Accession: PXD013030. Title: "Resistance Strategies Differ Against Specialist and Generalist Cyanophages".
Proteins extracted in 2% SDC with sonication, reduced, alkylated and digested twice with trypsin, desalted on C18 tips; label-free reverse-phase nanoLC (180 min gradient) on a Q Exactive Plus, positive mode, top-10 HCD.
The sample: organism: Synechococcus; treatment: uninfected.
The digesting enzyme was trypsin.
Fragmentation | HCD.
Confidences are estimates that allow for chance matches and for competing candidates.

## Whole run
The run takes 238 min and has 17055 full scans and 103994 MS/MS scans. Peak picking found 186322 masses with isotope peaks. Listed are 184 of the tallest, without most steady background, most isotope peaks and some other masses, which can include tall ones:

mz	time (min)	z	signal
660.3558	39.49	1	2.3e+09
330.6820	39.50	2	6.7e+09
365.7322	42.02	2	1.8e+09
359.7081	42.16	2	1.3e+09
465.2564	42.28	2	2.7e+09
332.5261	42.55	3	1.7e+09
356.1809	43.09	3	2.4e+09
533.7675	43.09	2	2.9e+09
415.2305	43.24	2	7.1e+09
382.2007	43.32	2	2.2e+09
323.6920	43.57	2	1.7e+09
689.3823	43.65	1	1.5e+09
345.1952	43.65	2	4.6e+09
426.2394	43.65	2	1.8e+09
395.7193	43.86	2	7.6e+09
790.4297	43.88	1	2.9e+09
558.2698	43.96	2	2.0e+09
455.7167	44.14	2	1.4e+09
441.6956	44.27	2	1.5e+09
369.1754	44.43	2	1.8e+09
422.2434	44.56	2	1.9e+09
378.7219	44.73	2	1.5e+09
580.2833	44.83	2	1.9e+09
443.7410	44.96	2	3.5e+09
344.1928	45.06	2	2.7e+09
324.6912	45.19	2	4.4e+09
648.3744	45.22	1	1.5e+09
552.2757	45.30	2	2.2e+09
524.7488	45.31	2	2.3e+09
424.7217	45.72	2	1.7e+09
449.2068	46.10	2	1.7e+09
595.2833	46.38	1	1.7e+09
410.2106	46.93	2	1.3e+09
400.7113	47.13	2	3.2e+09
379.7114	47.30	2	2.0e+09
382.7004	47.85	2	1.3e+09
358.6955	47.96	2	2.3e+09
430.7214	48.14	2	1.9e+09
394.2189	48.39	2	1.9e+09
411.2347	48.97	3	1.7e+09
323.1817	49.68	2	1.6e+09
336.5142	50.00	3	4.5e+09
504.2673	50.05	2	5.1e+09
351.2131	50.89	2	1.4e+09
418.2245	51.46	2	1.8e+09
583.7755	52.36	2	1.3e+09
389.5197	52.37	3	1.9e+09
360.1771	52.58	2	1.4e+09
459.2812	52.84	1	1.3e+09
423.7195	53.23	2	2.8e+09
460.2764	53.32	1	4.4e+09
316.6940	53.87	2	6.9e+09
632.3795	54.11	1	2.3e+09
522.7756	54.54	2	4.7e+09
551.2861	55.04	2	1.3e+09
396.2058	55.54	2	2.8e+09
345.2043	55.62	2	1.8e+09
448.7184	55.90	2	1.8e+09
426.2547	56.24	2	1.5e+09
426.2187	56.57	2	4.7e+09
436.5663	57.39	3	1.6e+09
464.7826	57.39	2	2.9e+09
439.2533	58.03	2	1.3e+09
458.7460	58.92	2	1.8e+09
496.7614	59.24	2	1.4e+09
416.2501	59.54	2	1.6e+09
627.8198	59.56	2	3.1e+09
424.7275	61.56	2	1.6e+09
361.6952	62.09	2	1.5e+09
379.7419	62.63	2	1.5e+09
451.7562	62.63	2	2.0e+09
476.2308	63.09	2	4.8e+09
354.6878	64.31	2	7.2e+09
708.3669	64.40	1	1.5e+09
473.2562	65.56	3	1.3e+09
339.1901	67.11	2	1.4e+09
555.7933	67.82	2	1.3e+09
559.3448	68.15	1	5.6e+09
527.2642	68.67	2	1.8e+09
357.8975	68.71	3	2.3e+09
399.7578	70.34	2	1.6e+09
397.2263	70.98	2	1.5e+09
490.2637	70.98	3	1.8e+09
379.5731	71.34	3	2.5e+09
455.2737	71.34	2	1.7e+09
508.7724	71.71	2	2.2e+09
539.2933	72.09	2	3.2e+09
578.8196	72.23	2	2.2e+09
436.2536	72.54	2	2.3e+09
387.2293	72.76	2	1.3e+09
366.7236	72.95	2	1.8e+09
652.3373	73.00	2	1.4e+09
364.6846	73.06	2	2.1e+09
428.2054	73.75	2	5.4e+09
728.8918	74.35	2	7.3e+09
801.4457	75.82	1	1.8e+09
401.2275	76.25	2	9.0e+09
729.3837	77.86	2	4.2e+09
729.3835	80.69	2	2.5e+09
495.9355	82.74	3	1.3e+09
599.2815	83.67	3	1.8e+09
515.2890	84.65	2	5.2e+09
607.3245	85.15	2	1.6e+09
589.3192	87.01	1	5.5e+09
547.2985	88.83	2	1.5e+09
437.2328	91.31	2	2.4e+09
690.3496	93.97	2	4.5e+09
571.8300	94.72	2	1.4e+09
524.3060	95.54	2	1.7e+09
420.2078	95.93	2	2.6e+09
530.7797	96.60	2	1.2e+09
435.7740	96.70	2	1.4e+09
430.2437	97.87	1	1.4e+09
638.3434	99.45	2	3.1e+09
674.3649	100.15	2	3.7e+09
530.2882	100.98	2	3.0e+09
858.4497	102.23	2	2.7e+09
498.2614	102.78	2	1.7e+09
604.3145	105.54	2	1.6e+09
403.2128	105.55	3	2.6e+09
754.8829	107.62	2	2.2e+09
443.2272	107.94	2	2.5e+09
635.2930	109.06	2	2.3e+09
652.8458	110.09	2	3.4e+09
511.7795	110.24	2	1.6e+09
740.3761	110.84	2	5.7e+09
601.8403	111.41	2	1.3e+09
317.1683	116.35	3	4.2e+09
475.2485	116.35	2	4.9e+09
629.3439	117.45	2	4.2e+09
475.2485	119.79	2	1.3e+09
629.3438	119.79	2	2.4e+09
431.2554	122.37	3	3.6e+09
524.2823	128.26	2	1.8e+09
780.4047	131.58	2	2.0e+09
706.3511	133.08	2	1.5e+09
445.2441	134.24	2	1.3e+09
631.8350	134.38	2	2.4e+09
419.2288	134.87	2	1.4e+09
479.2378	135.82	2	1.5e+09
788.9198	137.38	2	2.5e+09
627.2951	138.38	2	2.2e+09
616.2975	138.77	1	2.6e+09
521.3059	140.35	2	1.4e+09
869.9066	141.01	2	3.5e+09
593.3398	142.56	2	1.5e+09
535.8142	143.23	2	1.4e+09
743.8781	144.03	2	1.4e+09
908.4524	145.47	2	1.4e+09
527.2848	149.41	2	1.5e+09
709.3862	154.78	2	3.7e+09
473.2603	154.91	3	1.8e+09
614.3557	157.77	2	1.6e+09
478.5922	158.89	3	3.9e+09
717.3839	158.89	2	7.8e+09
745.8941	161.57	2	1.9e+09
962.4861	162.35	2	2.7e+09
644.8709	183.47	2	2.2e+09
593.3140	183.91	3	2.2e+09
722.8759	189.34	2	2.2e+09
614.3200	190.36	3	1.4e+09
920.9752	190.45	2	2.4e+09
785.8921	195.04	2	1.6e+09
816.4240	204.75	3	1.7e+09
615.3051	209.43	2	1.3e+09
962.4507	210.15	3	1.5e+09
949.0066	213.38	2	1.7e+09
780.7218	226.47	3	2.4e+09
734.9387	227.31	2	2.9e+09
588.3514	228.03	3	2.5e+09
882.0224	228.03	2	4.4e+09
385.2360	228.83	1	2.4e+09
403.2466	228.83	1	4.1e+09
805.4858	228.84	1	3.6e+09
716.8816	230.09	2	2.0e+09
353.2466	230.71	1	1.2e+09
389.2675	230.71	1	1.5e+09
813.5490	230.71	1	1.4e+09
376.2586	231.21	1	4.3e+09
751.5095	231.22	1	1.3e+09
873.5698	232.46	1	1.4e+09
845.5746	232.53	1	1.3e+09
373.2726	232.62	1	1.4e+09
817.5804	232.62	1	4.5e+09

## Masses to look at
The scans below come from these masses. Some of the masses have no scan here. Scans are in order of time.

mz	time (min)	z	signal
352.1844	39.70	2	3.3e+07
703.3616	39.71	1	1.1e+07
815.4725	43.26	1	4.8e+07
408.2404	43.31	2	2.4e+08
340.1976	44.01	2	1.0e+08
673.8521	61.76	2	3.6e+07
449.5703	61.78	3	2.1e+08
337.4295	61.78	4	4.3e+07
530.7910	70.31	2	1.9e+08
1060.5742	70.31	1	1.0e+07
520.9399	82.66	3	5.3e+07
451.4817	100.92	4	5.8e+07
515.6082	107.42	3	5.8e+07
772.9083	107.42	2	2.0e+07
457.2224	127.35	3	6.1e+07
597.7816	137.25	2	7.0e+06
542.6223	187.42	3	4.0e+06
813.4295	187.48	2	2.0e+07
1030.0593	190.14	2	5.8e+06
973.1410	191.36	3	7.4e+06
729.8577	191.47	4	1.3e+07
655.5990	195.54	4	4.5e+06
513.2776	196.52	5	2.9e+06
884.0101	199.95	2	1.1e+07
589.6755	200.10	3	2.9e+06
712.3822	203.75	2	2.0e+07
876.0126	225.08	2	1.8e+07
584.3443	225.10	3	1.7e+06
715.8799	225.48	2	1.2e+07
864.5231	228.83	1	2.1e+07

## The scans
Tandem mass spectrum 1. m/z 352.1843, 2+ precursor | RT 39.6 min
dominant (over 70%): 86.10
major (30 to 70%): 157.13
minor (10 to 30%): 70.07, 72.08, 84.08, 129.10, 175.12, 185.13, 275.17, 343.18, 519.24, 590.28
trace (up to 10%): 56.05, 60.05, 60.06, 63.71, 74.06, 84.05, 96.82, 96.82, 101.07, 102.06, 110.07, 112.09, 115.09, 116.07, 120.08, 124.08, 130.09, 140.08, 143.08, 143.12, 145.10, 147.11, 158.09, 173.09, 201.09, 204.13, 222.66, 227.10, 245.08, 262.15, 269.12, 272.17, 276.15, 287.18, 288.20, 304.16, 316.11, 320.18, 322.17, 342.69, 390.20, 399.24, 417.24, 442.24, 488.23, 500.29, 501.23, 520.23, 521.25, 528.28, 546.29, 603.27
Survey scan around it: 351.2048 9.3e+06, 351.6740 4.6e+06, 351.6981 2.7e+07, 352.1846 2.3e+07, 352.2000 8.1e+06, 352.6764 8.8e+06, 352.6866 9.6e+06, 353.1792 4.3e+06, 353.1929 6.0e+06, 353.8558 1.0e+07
Ions assigned: 147.11 y1, 204.13 y2, 275.17 y3, 390.20 y4, 519.24 y5, 590.28 y6, 185.13 b2, 129.10 y1-H2O, 130.09 y1-NH3, 501.23 y5-H2O, 157.13 a2, 173.09 AE-CO internal, 201.09 AE internal, 245.08 ED internal, 316.11 AED internal, 84.05 immonium E-H2O, 84.08 immonium K-NH3, 86.10 immonium L/I, 102.06 immonium E
What it could be:
1. LAEDAGK 0.99

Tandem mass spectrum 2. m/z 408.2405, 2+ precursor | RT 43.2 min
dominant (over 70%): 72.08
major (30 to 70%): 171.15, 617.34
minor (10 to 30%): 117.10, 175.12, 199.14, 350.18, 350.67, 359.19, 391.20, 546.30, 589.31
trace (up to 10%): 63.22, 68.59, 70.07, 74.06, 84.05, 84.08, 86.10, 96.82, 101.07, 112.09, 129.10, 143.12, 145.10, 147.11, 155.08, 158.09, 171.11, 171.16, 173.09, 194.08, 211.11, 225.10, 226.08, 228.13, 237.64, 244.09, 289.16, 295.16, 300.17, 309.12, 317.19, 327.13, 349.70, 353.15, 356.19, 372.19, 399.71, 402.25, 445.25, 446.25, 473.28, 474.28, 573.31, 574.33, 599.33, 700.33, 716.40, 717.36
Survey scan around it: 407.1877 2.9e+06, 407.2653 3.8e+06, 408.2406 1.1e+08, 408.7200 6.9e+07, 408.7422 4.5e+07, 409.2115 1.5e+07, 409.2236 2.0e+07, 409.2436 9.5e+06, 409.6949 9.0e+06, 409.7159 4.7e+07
Ions assigned: 175.12 y1, 317.19 y3, 445.25 y4, 546.30 y5, 617.34 y6, 716.40 y7, 199.14 b2, 158.09 y1-NH3, 300.17 y3-NH3, 599.33 y6-H2O, 349.70 y7-H2O++, 171.15 a2, 143.12 VA-CO internal, 145.10 AT-CO internal, 155.08 AT-H2O internal, 171.11 VA internal, 173.09 AT internal, 372.19 ATQA internal, 72.08 immonium V, 74.06 immonium T, 84.05 immonium Q-NH3, 101.07 immonium Q, 112.09 immonium R-NH3
What it could be:
1. VVATQAAR 0.99

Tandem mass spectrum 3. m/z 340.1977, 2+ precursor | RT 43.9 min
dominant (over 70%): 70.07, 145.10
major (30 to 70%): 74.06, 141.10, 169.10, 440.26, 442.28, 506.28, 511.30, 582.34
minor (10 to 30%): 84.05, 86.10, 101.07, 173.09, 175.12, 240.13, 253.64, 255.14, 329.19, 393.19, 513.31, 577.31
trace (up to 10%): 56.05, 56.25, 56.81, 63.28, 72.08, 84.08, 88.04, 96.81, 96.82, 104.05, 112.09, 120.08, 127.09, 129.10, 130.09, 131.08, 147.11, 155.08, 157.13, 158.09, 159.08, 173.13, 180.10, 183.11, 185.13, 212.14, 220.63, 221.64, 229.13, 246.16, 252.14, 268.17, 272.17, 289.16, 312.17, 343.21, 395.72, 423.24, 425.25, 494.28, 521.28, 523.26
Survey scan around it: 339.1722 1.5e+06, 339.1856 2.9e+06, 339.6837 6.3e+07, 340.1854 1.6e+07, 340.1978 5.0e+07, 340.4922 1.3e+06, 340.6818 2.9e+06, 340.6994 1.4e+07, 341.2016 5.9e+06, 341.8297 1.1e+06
Ions assigned: 175.12 y1, 272.17 y2, 343.21 y3, 440.26 y4, 220.63 y4++, 511.30 y5, 582.34 y6, 169.10 b2, 240.13 b3, 158.09 y1-NH3, 255.14 y2-NH3, 423.24 y4-NH3, 141.10 a2, 212.14 a3, 70.07 immonium P, 112.09 immonium R-NH3
What it could be:
1. PAAPAPR 0.99

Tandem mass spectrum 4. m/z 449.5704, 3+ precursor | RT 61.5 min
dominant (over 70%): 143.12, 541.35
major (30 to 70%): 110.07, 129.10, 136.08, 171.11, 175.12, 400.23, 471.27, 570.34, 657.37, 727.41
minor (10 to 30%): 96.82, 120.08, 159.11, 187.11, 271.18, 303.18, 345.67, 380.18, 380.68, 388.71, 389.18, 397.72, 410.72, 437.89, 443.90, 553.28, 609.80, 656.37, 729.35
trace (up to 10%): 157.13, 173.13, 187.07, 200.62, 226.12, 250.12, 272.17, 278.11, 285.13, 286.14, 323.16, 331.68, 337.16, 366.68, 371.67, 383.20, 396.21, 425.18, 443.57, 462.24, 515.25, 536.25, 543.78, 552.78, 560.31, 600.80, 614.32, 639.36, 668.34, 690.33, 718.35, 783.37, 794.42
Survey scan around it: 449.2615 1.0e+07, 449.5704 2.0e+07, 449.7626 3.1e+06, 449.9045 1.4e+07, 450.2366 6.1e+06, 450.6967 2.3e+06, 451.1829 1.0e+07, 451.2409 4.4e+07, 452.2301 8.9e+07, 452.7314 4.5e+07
Ions assigned: 175.12 y1, 303.18 y2, 400.23 y3, 200.62 y3++, 471.27 y4, 570.34 y5, 657.37 y6, 794.42 y7, 397.72 y7++, 552.78 y9++, 609.80 y10++, 553.28 b4, 690.33 b5, 345.67 b5++, 383.20 y3-NH3, 639.36 y6-H2O, 388.71 y7-H2O++, 462.24 y8-H2O++, 543.78 y9-H2O++, 600.80 y10-H2O++, 226.12 b2-NH3, 536.25 b4-NH3, 337.16 b5-NH3++, 380.18 b6-H2O++, 380.68 b6-NH3++, 443.57 precursor-H2O+++, 443.90 precursor-NH3+++, 143.12 VA-CO internal, 159.11 SV-CO internal, 171.11 VA internal, 187.11 SV internal, 250.12 NY-CO internal, 278.11 NY internal, 285.13 FH internal, 425.18 NYF internal, 110.07 immonium H, 120.08 immonium F, 136.08 immonium Y
What it could be:
1. KNYFHSVAPQR 0.99

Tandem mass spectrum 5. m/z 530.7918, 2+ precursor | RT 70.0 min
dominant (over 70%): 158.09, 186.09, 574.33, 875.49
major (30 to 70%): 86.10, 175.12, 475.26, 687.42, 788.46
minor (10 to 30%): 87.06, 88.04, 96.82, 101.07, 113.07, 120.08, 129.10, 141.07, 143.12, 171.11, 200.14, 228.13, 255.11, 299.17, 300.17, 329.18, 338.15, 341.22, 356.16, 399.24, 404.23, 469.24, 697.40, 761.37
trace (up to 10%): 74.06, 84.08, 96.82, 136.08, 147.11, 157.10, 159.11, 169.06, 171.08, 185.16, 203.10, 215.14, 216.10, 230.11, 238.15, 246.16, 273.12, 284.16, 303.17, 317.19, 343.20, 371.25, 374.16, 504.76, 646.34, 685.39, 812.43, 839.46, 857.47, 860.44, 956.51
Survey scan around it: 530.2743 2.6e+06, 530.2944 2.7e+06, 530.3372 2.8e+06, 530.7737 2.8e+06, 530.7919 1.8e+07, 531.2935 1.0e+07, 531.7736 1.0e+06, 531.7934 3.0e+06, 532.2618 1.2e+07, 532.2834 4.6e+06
Ions assigned: 175.12 y1, 246.16 y2, 317.19 y3, 404.23 y4, 475.26 y5, 574.33 y6, 687.42 y7, 788.46 y8, 875.49 y9, 186.09 b2, 273.12 b3, 374.16 b4, 857.47 y9-H2O, 169.06 b2-NH3, 255.11 b3-H2O, 356.16 b4-H2O, 469.24 b5-H2O, 87.06 a1, 158.09 a2, 143.12 VA-CO internal, 171.11 VA internal, 215.14 TI internal, 230.11 ASA internal, 329.18 VASA internal, 74.06 immonium T, 86.10 immonium L/I
What it could be:
1. NASTIVASAAR 0.99

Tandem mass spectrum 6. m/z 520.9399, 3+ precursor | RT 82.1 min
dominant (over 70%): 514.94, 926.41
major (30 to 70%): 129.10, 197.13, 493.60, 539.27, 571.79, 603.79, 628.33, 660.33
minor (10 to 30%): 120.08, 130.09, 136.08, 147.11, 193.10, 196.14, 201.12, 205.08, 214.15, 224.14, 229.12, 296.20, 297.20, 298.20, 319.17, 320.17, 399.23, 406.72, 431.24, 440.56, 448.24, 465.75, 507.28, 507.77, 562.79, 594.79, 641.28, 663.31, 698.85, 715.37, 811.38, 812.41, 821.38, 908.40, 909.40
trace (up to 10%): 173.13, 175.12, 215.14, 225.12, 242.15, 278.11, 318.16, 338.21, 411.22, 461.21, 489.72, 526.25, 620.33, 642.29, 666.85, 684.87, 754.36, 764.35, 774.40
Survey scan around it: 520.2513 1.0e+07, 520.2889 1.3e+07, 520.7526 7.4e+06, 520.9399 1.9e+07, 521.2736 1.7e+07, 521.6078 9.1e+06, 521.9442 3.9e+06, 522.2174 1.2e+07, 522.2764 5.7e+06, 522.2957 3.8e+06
Ions assigned: 147.11 y1, 620.33 y6, 774.40 y8, 465.75 y9++, 539.27 y10++, 603.79 y11++, 660.33 y12++, 440.56 y12+++, 242.15 b2, 129.10 y1-H2O, 130.09 y1-NH3, 571.79 y11-CH4SO++, 594.79 y11-H2O++, 628.33 y12-CH4SO++, 224.14 b2-H2O, 225.12 b2-NH3, 338.21 b3-NH3, 562.79 b10-NH3++, 698.85 b13-H2O++, 214.15 a2, 514.94 precursor-H2O+++
What it could be:
1. QLLEM(+15.99)RPGLSGSEK 0.99

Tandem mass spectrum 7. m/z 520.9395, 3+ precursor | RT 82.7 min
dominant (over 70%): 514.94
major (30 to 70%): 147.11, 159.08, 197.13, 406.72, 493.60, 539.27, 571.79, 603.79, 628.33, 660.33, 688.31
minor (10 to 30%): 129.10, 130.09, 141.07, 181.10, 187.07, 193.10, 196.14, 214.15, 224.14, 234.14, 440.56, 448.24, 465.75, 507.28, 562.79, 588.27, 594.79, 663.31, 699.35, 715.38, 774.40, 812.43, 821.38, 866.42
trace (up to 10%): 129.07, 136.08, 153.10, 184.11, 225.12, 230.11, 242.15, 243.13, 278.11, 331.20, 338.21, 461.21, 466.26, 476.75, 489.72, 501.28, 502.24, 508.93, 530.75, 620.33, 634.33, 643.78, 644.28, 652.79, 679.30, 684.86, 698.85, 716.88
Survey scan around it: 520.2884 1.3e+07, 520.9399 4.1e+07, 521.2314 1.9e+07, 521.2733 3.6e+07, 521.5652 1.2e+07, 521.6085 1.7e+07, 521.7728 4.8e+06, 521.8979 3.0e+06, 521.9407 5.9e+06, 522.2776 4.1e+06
Same precursor as scan 6. The peaks in common include scan 6's y1, y6, y8, y9++, y10++, y11++, y12++ and y12+++.
Ions assigned: 147.11 y1, 620.33 y6, 774.40 y8, 465.75 y9++, 539.27 y10++, 603.79 y11++, 660.33 y12++, 440.56 y12+++, 716.88 y13++, 242.15 b2, 129.10 y1-H2O, 130.09 y1-NH3, 530.75 y10-NH3++, 571.79 y11-CH4SO++, 594.79 y11-H2O++, 628.33 y12-CH4SO++, 224.14 b2-H2O, 225.12 b2-NH3, 338.21 b3-NH3, 466.26 b4-H2O, 562.79 b10-NH3++, 634.33 b12-H2O++, 698.85 b13-H2O++, 214.15 a2, 514.94 precursor-H2O+++, 699.35 b13-H2O++ isotope
What it could be:
1. QLLEM(+15.99)RPGLSGSEK 0.99

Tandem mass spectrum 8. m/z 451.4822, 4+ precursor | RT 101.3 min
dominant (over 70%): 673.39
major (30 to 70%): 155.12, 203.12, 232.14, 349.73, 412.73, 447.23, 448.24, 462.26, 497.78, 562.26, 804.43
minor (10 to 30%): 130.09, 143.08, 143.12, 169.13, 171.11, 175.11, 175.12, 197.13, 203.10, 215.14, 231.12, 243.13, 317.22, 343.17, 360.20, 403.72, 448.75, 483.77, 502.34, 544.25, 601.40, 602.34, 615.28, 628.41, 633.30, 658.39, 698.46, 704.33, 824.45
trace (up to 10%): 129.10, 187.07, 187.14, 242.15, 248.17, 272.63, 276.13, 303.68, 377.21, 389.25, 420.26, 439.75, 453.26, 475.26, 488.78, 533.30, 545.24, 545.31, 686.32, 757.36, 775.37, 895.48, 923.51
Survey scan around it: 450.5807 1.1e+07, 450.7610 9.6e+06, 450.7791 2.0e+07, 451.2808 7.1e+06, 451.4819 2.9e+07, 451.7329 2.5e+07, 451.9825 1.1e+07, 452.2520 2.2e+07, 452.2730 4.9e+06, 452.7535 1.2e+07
Ions assigned: -
What it could be: unassigned

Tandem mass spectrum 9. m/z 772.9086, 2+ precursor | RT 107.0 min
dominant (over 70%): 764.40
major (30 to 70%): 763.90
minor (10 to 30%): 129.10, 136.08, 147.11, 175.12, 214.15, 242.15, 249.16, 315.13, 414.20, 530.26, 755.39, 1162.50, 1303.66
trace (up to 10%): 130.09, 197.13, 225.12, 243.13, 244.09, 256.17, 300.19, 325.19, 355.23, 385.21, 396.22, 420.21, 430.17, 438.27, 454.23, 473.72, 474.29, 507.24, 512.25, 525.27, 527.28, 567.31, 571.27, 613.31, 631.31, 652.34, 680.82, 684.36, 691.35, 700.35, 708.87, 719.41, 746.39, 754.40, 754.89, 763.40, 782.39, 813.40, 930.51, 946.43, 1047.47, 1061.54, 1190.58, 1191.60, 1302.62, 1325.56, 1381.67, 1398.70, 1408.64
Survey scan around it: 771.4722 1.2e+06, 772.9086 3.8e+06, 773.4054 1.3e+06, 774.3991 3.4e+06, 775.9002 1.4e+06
Compared with scan 7, the neutral mass is about 15.99 Da lighter. Recurring here: that scan's b2 and y1. Moved by the same mass, divided by the ion's charge: scan 7's y12++ to 652.34, y13++ to 708.87.
Ions assigned: 147.11 y1, 420.21 y4, 507.24 y5, 930.51 y9, 1061.54 y10, 1190.58 y11, 1303.66 y12, 652.34 y12++, 708.87 y13++, 242.15 b2, 355.23 b3, 1398.70 b13, 129.10 y1-H2O, 130.09 y1-NH3, 225.12 b2-NH3, 754.40 b6-NH3, 1381.67 b13-NH3, 691.35 b13-NH3++, 214.15 a2, 763.90 precursor-H2O++, 764.40 precursor-NH3++
What it could be:
1. QLLEMRPGLSGSEK 0.99

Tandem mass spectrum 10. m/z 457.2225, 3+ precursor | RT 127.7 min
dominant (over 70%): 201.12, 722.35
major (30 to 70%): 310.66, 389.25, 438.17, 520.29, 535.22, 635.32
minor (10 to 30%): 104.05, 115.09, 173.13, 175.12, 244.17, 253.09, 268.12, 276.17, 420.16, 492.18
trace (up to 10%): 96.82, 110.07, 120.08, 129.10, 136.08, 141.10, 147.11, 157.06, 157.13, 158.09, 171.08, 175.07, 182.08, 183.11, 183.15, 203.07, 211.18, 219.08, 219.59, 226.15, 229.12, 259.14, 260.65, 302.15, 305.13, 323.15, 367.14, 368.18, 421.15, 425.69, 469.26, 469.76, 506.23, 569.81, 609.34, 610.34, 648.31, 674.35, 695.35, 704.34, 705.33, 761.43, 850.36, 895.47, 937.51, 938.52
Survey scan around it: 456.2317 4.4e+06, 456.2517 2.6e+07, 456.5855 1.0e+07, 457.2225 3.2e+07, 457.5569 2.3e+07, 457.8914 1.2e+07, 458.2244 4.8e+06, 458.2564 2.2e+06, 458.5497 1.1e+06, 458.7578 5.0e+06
Ions assigned: 175.12 y1, 276.17 y2, 389.25 y3, 520.29 y4, 260.65 y4++, 635.32 y5, 722.35 y6, 323.15 b3, 438.17 b4, 219.59 b4++, 535.22 b5, 268.12 b5++, 648.31 b6, 368.18 b7++, 850.36 b8, 425.69 b8++, 259.14 y2-NH3, 704.34 y6-H2O, 305.13 b3-H2O, 420.16 b4-H2O, 421.15 b4-NH3, 158.09 a2, 173.13 IS-CO internal, 175.07 SD-CO internal, 183.11 IS-H2O internal, 201.12 IS internal, 203.07 SD internal, 253.09 HD internal, 367.14 NHD internal, 104.05 immonium M, 110.07 immonium H
What it could be:
1. ANHDPISDMLTR 0.99

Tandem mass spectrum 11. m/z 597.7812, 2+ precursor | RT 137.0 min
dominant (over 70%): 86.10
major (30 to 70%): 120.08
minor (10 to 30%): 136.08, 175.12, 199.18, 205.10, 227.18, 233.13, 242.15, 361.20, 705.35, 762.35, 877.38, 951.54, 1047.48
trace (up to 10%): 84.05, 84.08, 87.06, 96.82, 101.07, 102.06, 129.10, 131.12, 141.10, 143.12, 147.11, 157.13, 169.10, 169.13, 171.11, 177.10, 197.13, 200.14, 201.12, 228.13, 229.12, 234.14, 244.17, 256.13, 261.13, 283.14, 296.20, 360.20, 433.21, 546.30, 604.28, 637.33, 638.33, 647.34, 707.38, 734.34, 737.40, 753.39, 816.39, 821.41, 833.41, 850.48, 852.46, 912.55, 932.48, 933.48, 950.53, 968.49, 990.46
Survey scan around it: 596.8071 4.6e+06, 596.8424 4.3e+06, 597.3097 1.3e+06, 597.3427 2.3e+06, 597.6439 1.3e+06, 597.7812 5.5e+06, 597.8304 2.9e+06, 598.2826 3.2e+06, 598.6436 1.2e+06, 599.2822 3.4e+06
Ions assigned: 175.12 y1, 361.20 y2, 604.28 y4, 762.35 y6, 877.38 y7, 990.46 y8, 1047.48 y9, 205.10 b2, 433.21 b4, 177.10 a2, 143.12 GL-CO internal, 171.11 GL internal, 201.12 LD-CO internal, 229.12 LD internal, 84.05 immonium E-H2O, 86.10 immonium L/I, 87.06 immonium N, 102.06 immonium E, 120.08 immonium F
What it could be:
1. FGLDGTNEWR 0.99

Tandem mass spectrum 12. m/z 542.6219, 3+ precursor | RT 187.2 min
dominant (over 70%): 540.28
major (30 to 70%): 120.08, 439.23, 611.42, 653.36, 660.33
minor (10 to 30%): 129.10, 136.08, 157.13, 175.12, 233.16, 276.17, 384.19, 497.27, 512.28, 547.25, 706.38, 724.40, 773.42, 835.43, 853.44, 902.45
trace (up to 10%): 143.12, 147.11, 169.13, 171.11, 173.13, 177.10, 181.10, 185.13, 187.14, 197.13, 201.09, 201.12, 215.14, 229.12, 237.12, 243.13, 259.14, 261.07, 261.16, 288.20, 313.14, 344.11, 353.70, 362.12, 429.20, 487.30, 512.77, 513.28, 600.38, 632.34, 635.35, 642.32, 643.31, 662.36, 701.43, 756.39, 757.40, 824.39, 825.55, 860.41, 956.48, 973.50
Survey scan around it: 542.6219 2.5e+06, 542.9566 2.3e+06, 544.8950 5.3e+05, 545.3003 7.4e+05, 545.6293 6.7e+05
Ions assigned: 175.12 y1, 276.17 y2, 439.23 y3, 540.28 y4, 653.36 y5, 724.40 y6, 853.44 y7, 497.27 b5, 660.33 b6, 773.42 b7, 902.45 b8, 973.50 b9, 259.14 y2-NH3, 635.35 y5-H2O, 706.38 y6-H2O, 353.70 y6-H2O++, 835.43 y7-H2O, 642.32 b6-H2O, 643.31 b6-NH3, 756.39 b7-NH3, 956.48 b9-NH3, 632.34 a6, 157.13 AL-CO internal, 185.13 AL internal, 187.14 LT-CO internal, 197.13 LT-H2O internal, 201.09 EA internal, 215.14 LT internal, 243.13 IE internal, 384.19 PTNA internal, 547.25 PTNAY internal, 136.08 immonium Y
What it could be:
1. LPTNAYIEALTYTR 0.98

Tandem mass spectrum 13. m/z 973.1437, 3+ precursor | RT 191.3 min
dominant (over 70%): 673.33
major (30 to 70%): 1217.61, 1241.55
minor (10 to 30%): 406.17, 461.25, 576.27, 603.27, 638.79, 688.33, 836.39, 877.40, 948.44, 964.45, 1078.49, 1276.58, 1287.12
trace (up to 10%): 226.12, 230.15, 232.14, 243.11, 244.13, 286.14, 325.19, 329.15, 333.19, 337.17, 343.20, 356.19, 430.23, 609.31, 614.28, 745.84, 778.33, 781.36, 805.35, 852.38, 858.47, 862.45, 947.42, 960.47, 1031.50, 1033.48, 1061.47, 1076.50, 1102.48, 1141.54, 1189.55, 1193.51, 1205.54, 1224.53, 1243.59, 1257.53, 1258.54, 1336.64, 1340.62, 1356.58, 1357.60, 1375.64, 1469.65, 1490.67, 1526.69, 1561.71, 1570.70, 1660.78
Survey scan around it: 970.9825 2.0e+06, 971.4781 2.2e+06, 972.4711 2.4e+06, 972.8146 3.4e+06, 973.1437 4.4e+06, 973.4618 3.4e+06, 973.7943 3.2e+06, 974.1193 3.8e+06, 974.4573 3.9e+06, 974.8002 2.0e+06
Ions assigned: 858.47 y7, 1217.61 y10, 609.31 y10++, 1141.54 y20++, 1243.59 y22++, 1287.12 y23++, 1336.64 y24++, 244.13 b2, 343.20 b3, 430.23 b4, 1078.49 b11, 1193.51 b12, 1356.58 b13, 1469.65 b14, 1570.70 b15, 226.12 b2-H2O, 325.19 b3-H2O, 1061.47 b11-NH3, 406.17 SGFN internal
What it could be:
1. DKVSGFNSGADDYLTKPFDLEELQAR selected as M+2 0.90

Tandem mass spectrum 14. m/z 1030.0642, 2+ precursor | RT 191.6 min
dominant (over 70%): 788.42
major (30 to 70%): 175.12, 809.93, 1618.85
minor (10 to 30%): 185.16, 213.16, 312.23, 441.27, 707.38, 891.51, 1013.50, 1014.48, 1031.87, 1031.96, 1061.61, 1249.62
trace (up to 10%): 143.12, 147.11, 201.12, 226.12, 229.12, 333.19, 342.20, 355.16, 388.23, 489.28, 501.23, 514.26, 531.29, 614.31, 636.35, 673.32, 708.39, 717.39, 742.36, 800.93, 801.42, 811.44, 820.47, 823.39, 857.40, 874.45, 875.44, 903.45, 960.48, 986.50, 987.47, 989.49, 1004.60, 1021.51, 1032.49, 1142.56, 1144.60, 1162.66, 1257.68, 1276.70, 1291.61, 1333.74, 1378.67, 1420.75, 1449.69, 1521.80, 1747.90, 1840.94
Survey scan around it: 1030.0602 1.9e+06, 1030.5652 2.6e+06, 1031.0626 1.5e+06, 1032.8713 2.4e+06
Ions assigned: 175.12 y1, 388.23 y4, 489.28 y5, 636.35 y6, 707.38 y7, 820.47 y8, 891.51 y9, 1004.60 y10, 1061.61 y11, 1162.66 y12, 1276.70 y13, 1333.74 y14, 1420.75 y15, 1521.80 y16, 1618.85 y17, 809.93 y17++, 1747.90 y18, 874.45 y18++, 213.16 b2, 312.23 b3, 441.27 b4, 800.93 y17-H2O++, 801.42 y17-NH3++, 708.39 b7-H2O, 185.16 a2, 201.12 VE-CO internal, 229.12 VE internal, 342.20 IVE internal
What it could be:
1. VIVEPTSGNTGIALAFTAAAR 0.99

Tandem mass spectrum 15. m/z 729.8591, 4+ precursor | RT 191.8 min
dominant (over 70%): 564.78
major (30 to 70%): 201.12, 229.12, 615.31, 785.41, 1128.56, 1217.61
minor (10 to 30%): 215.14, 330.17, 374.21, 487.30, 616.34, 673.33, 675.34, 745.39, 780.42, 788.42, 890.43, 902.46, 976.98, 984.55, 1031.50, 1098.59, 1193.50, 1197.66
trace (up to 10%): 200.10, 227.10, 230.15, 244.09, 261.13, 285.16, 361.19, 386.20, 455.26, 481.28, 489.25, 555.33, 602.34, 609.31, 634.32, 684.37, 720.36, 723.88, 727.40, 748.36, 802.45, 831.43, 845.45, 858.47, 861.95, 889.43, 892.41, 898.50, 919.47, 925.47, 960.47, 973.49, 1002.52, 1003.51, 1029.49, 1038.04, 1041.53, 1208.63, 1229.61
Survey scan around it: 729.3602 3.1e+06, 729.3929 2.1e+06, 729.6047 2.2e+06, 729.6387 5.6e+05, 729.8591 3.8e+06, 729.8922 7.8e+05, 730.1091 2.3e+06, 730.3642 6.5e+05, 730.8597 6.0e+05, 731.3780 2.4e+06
Ions assigned: 374.21 y3, 487.30 y4, 616.34 y5, 745.39 y6, 858.47 y7, 973.49 y8, 1217.61 y10, 609.31 y10++, 723.88 y12++, 780.42 y13++, 861.95 y14++, 919.47 y15++, 976.98 y16++, 675.34 y17+++, 634.32 b6, 748.36 b7, 892.41 b9, 1193.50 b12, 1029.49 b19++, 227.10 b2-NH3, 889.43 b17-H2O++, 720.36 a7, 244.09 GAD internal
What it could be:
1. DKVSGFNSGADDYLTKPFDLEELQAR selected as M+1 0.99

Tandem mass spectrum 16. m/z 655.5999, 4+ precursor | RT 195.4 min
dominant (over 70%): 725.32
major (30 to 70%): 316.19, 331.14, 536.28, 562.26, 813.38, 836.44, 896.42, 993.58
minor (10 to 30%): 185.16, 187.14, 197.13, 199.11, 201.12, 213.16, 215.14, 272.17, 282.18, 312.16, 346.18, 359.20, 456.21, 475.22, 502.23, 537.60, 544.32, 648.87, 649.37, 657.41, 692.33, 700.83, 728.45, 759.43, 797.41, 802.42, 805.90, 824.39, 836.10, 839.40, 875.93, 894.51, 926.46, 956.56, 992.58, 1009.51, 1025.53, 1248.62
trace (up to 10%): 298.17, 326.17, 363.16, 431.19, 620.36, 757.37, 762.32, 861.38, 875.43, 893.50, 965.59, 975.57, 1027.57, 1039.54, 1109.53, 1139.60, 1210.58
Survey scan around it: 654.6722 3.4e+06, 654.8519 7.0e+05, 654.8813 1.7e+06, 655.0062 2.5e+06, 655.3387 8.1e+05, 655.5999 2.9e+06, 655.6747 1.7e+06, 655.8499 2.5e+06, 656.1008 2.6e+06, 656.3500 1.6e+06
Ions assigned: 359.20 y3, 544.32 y4, 657.41 y5, 728.45 y6, 956.56 y8, 648.87 y12++, 802.42 y21+++, 836.10 y22+++, 215.14 b2, 197.13 b2-H2O, 326.17 b3-H2O, 187.14 a2, 316.19 a3, 456.21 PATAD internal, 649.37 y12++ isotope, 836.44 y22+++ isotope
What it could be:
1. ITEDLWTHVVEPATADLALK(+57.02)PSR 0.40

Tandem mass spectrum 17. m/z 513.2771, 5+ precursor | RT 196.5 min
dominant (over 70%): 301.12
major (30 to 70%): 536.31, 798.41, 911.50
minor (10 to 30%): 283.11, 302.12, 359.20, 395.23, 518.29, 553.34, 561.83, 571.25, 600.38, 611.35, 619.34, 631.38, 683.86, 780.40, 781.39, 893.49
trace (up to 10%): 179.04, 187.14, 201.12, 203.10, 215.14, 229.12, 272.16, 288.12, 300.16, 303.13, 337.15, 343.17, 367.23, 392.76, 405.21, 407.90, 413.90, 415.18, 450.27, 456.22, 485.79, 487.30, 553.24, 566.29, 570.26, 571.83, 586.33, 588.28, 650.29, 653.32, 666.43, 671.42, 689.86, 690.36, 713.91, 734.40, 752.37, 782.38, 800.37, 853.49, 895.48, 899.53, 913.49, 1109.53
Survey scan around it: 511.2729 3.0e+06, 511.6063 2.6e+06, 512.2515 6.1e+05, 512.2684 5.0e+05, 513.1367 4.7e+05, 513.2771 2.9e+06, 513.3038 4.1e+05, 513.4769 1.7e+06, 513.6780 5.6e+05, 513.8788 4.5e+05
Ions assigned: 359.20 y3, 487.30 y4, 600.38 y5, 671.42 y6, 392.76 y7++, 899.53 y8, 450.27 y8++, 485.79 y9++, 536.31 y10++, 571.83 y11++, 413.90 y12+++, 215.14 b2, 611.35 y12-H2O++, 653.32 b11-H2O++, 187.14 a2, 288.12 TAD internal, 300.16 ADL internal
What it could be:
1. ITEDLWTHVVEPATADLALKPSR 0.99

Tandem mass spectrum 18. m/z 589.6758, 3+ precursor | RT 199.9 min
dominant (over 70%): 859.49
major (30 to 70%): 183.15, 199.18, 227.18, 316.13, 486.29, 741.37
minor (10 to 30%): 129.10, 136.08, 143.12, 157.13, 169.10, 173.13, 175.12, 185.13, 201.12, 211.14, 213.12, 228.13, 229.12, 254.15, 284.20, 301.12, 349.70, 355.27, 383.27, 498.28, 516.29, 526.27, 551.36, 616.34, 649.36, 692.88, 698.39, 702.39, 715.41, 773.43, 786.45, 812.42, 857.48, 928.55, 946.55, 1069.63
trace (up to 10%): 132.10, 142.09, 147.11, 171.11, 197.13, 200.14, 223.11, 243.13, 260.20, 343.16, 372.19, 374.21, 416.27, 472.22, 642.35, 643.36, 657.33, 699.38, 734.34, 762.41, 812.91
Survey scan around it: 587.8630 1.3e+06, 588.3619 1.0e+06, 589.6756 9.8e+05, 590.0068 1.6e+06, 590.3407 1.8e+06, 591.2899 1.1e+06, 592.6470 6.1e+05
Ions assigned: 147.11 y1, 260.20 y2, 486.29 y4, 649.36 y5, 859.49 y7, 1069.63 y9, 692.88 y12++, 227.18 b2, 284.20 b3, 383.27 b4, 551.36 b6, 698.39 b7, 129.10 y1-H2O, 762.41 y14-NH3++, 199.18 a2, 355.27 a4, 254.15 GVP internal, 316.13 PAM(+15.99) internal, 374.21 PLY internal, 526.27 PAM(+15.99)PL internal, 136.08 immonium Y
What it could be:
1. LIGVPAM(+15.99)PLPLYPELK 0.99

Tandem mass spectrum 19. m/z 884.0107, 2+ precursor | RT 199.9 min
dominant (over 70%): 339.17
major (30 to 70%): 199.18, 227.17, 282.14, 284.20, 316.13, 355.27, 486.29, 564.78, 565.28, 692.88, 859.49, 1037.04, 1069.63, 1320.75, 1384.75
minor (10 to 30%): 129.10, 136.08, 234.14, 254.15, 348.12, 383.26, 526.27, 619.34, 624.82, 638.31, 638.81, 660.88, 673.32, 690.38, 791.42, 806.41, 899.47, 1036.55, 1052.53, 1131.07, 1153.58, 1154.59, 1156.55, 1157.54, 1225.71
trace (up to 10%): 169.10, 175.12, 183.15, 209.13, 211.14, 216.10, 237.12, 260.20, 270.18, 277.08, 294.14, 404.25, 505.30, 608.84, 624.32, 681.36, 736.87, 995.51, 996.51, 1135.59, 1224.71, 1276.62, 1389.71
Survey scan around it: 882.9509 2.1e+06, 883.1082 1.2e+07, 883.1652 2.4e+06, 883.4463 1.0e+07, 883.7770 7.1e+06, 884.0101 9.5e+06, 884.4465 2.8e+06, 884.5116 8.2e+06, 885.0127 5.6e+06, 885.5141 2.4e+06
The same neutral mass as scan 18, in a different charge state and at about the same time. Shared peaks include that scan's b2, b3, b4, y2, y4, y7, y9 and y12++.
Ions assigned: 260.20 y2, 486.29 y4, 859.49 y7, 1069.63 y9, 608.84 y10++, 1384.75 y12, 692.88 y12++, 227.17 b2, 284.20 b3, 383.26 b4, 129.10 y1-H2O, 1320.75 y12-CH4SO, 660.88 y12-CH4SO++, 199.18 a2, 355.27 a4, 254.15 GVP internal, 270.18 IGV internal, 316.13 PAM(+15.99) internal, 526.27 PAM(+15.99)PL internal, 136.08 immonium Y
What it could be:
1. LIGVPAM(+15.99)PLPLYPELK 0.99

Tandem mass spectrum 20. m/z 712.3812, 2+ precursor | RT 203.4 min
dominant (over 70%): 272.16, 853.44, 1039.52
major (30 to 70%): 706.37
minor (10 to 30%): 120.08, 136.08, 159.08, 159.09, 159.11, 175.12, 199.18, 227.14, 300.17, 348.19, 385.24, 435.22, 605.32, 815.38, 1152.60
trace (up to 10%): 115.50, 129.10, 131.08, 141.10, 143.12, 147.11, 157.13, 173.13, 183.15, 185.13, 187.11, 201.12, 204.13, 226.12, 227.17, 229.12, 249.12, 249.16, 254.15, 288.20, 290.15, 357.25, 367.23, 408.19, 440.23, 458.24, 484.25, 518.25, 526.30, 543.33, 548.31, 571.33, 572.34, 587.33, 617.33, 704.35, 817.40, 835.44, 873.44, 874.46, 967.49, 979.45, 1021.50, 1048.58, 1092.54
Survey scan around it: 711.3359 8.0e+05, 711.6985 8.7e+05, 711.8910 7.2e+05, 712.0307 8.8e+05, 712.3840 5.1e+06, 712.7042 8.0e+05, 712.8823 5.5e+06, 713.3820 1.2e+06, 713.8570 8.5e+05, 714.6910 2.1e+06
Ions assigned: 147.11 y1, 204.13 y2, 348.19 y4, 435.22 y5, 605.32 y7, 706.37 y8, 853.44 y9, 1039.52 y10, 1152.60 y11, 159.08 b2, 272.16 b3, 385.24 b4, 571.33 b5, 129.10 y1-H2O, 187.11 y2-NH3, 835.44 y9-H2O, 1021.50 y10-H2O, 254.15 b3-H2O, 367.23 b4-H2O, 131.08 a2, 357.25 a4, 543.33 a5, 157.13 AI-CO internal, 173.13 LS-CO internal, 185.13 AI internal, 199.18 IL-CO internal, 201.12 LS internal, 227.17 IL internal, 249.12 FT internal, 300.17 LW internal, 120.08 immonium F, 159.09 immonium W
What it could be:
1. SAILWFTGLSGSGK 0.99

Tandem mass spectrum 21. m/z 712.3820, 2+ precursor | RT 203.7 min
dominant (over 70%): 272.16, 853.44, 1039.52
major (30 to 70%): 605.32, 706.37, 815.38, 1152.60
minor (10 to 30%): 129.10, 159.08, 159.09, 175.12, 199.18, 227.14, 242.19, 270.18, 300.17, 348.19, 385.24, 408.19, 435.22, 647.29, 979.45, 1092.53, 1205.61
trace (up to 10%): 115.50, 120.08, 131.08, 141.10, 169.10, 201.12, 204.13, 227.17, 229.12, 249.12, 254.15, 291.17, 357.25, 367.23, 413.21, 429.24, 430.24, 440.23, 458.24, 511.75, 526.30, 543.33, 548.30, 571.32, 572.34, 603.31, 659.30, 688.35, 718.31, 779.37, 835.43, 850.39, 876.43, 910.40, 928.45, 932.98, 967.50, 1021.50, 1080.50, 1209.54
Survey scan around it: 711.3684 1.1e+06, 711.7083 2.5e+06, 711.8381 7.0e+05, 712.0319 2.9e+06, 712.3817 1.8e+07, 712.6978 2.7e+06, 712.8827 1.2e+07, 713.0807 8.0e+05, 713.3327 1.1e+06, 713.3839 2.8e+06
The same precursor as scan 20 and at about the same time. The peaks in common include that scan's y2, y4, y5, y7, y8, y9, y10 and y11.
Ions assigned: 204.13 y2, 291.17 y3, 348.19 y4, 435.22 y5, 548.30 y6, 605.32 y7, 706.37 y8, 853.44 y9, 1039.52 y10, 1152.60 y11, 159.08 b2, 272.16 b3, 385.24 b4, 571.32 b5, 129.10 y1-H2O, 688.35 y8-H2O, 835.43 y9-H2O, 1021.50 y10-H2O, 511.75 y10-NH3++, 254.15 b3-H2O, 367.23 b4-H2O, 131.08 a2, 357.25 a4, 543.33 a5, 199.18 IL-CO internal, 201.12 LS internal, 227.17 IL internal, 249.12 FT internal, 300.17 LW internal, 120.08 immonium F, 159.09 immonium W
What it could be:
1. SAILWFTGLSGSGK 0.99

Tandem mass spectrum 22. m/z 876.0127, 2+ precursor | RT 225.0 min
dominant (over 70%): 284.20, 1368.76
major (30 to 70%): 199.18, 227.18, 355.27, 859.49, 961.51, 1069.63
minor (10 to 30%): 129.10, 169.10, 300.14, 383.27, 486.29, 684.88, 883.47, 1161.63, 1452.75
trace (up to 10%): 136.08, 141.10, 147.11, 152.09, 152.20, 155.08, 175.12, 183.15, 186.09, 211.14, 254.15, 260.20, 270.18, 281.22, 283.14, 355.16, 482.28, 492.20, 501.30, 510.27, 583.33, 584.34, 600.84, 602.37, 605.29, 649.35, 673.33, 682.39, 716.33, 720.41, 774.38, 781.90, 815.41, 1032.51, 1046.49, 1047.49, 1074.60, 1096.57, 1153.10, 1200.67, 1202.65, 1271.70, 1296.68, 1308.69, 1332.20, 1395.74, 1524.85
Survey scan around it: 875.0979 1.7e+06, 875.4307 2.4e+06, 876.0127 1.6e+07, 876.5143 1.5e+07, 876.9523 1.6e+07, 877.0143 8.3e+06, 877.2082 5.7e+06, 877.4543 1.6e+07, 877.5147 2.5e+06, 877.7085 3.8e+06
Compared with scan 18, this peptide measures about 15.99 Da lighter. Recurring here: that scan's b3, b4, y1, y2, y4, y5, y7 and y9. Shifted by that mass, divided by the ion's charge: that scan's b7 to 682.39, y12++ to 684.88.
Ions assigned: 147.11 y1, 260.20 y2, 486.29 y4, 649.35 y5, 859.49 y7, 1069.63 y9, 1200.67 y10, 600.84 y10++, 1271.70 y11, 1368.76 y12, 684.88 y12++, 1524.85 y14, 227.18 b2, 284.20 b3, 383.27 b4, 682.39 b7, 129.10 y1-H2O, 199.18 a2, 355.27 a4, 141.10 PA-CO internal, 169.10 PA internal, 183.15 PL-CO internal, 211.14 PL internal, 254.15 GVP internal, 270.18 IGV internal, 300.14 PAM internal, 510.27 PAMPL internal, 584.34 PLPLY internal, 136.08 immonium Y
What it could be:
1. LIGVPAMPLPLYPELK 0.99
Probable co-eluting peptide: ATQGSFSLPFDGWLVK (2+, m/z 876.95): 602.37 y5, 961.51 y8, 1074.60 y9, 1161.63 y10, 1308.69 y11, 1395.74 y12, 1452.75 y13

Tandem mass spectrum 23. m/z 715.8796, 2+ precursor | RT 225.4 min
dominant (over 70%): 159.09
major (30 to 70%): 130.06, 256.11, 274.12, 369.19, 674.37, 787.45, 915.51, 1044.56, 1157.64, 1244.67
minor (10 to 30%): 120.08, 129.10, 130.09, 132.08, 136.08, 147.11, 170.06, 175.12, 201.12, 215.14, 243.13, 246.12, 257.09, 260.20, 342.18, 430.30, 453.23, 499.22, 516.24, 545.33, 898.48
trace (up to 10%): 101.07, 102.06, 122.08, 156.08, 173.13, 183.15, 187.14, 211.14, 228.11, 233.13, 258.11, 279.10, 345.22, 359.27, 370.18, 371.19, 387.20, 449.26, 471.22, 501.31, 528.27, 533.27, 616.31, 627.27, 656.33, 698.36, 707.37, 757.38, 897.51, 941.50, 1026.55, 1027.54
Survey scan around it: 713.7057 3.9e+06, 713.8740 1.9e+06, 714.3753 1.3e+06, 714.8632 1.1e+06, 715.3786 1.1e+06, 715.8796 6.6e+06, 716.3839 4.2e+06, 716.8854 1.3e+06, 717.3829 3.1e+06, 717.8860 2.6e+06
Ions assigned: 147.11 y1, 260.20 y2, 359.27 y3, 430.30 y4, 545.33 y5, 674.37 y6, 787.45 y7, 915.51 y8, 1044.56 y9, 1157.64 y10, 1244.67 y11, 274.12 b2, 387.20 b3, 516.24 b4, 757.38 b6, 129.10 y1-H2O, 130.09 y1-NH3, 897.51 y8-H2O, 898.48 y8-NH3, 449.26 y8-H2O++, 1026.55 y9-H2O, 1027.54 y9-NH3, 256.11 b2-H2O, 369.19 b3-H2O, 627.27 b5-NH3, 246.12 a2, 707.37 precursor-NH3++, 173.13 SL-CO internal, 201.12 SL internal, 215.14 LE-CO internal, 243.13 LE internal, 371.19 LEQ internal, 101.07 immonium Q, 102.06 immonium E, 159.09 immonium W
What it could be:
1. WSLEQLEDAVIK 0.99

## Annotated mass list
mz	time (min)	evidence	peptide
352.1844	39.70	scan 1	LAEDAGK
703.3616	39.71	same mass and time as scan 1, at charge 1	LAEDAGK
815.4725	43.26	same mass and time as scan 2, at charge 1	VVATQAAR
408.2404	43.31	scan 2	VVATQAAR
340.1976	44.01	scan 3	PAAPAPR
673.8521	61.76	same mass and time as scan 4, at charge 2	KNYFHSVAPQR
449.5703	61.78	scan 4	KNYFHSVAPQR
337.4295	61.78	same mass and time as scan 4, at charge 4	KNYFHSVAPQR
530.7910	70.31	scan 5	NASTIVASAAR
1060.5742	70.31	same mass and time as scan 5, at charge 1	NASTIVASAAR
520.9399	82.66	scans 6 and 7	QLLEM(+15.99)RPGLSGSEK
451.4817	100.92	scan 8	unknown
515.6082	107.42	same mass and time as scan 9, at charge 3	QLLEMRPGLSGSEK
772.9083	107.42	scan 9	QLLEMRPGLSGSEK
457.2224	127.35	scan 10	ANHDPISDMLTR
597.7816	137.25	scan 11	FGLDGTNEWR
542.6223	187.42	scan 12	LPTNAYIEALTYTR
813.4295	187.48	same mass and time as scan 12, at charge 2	LPTNAYIEALTYTR
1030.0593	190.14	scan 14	VIVEPTSGNTGIALAFTAAAR
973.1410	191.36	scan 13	DKVSGFNSGADDYLTKPFDLEELQAR selected as M+2
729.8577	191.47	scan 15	DKVSGFNSGADDYLTKPFDLEELQAR selected as M+1
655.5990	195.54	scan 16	ITEDLWTHVVEPATADLALK(+57.02)PSR (only a guess)
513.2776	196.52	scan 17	ITEDLWTHVVEPATADLALKPSR
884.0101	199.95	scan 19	LIGVPAM(+15.99)PLPLYPELK
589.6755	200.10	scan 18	LIGVPAM(+15.99)PLPLYPELK
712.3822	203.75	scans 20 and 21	SAILWFTGLSGSGK
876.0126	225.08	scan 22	LIGVPAMPLPLYPELK
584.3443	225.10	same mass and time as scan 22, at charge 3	LIGVPAMPLPLYPELK
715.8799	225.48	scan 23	WSLEQLEDAVIK
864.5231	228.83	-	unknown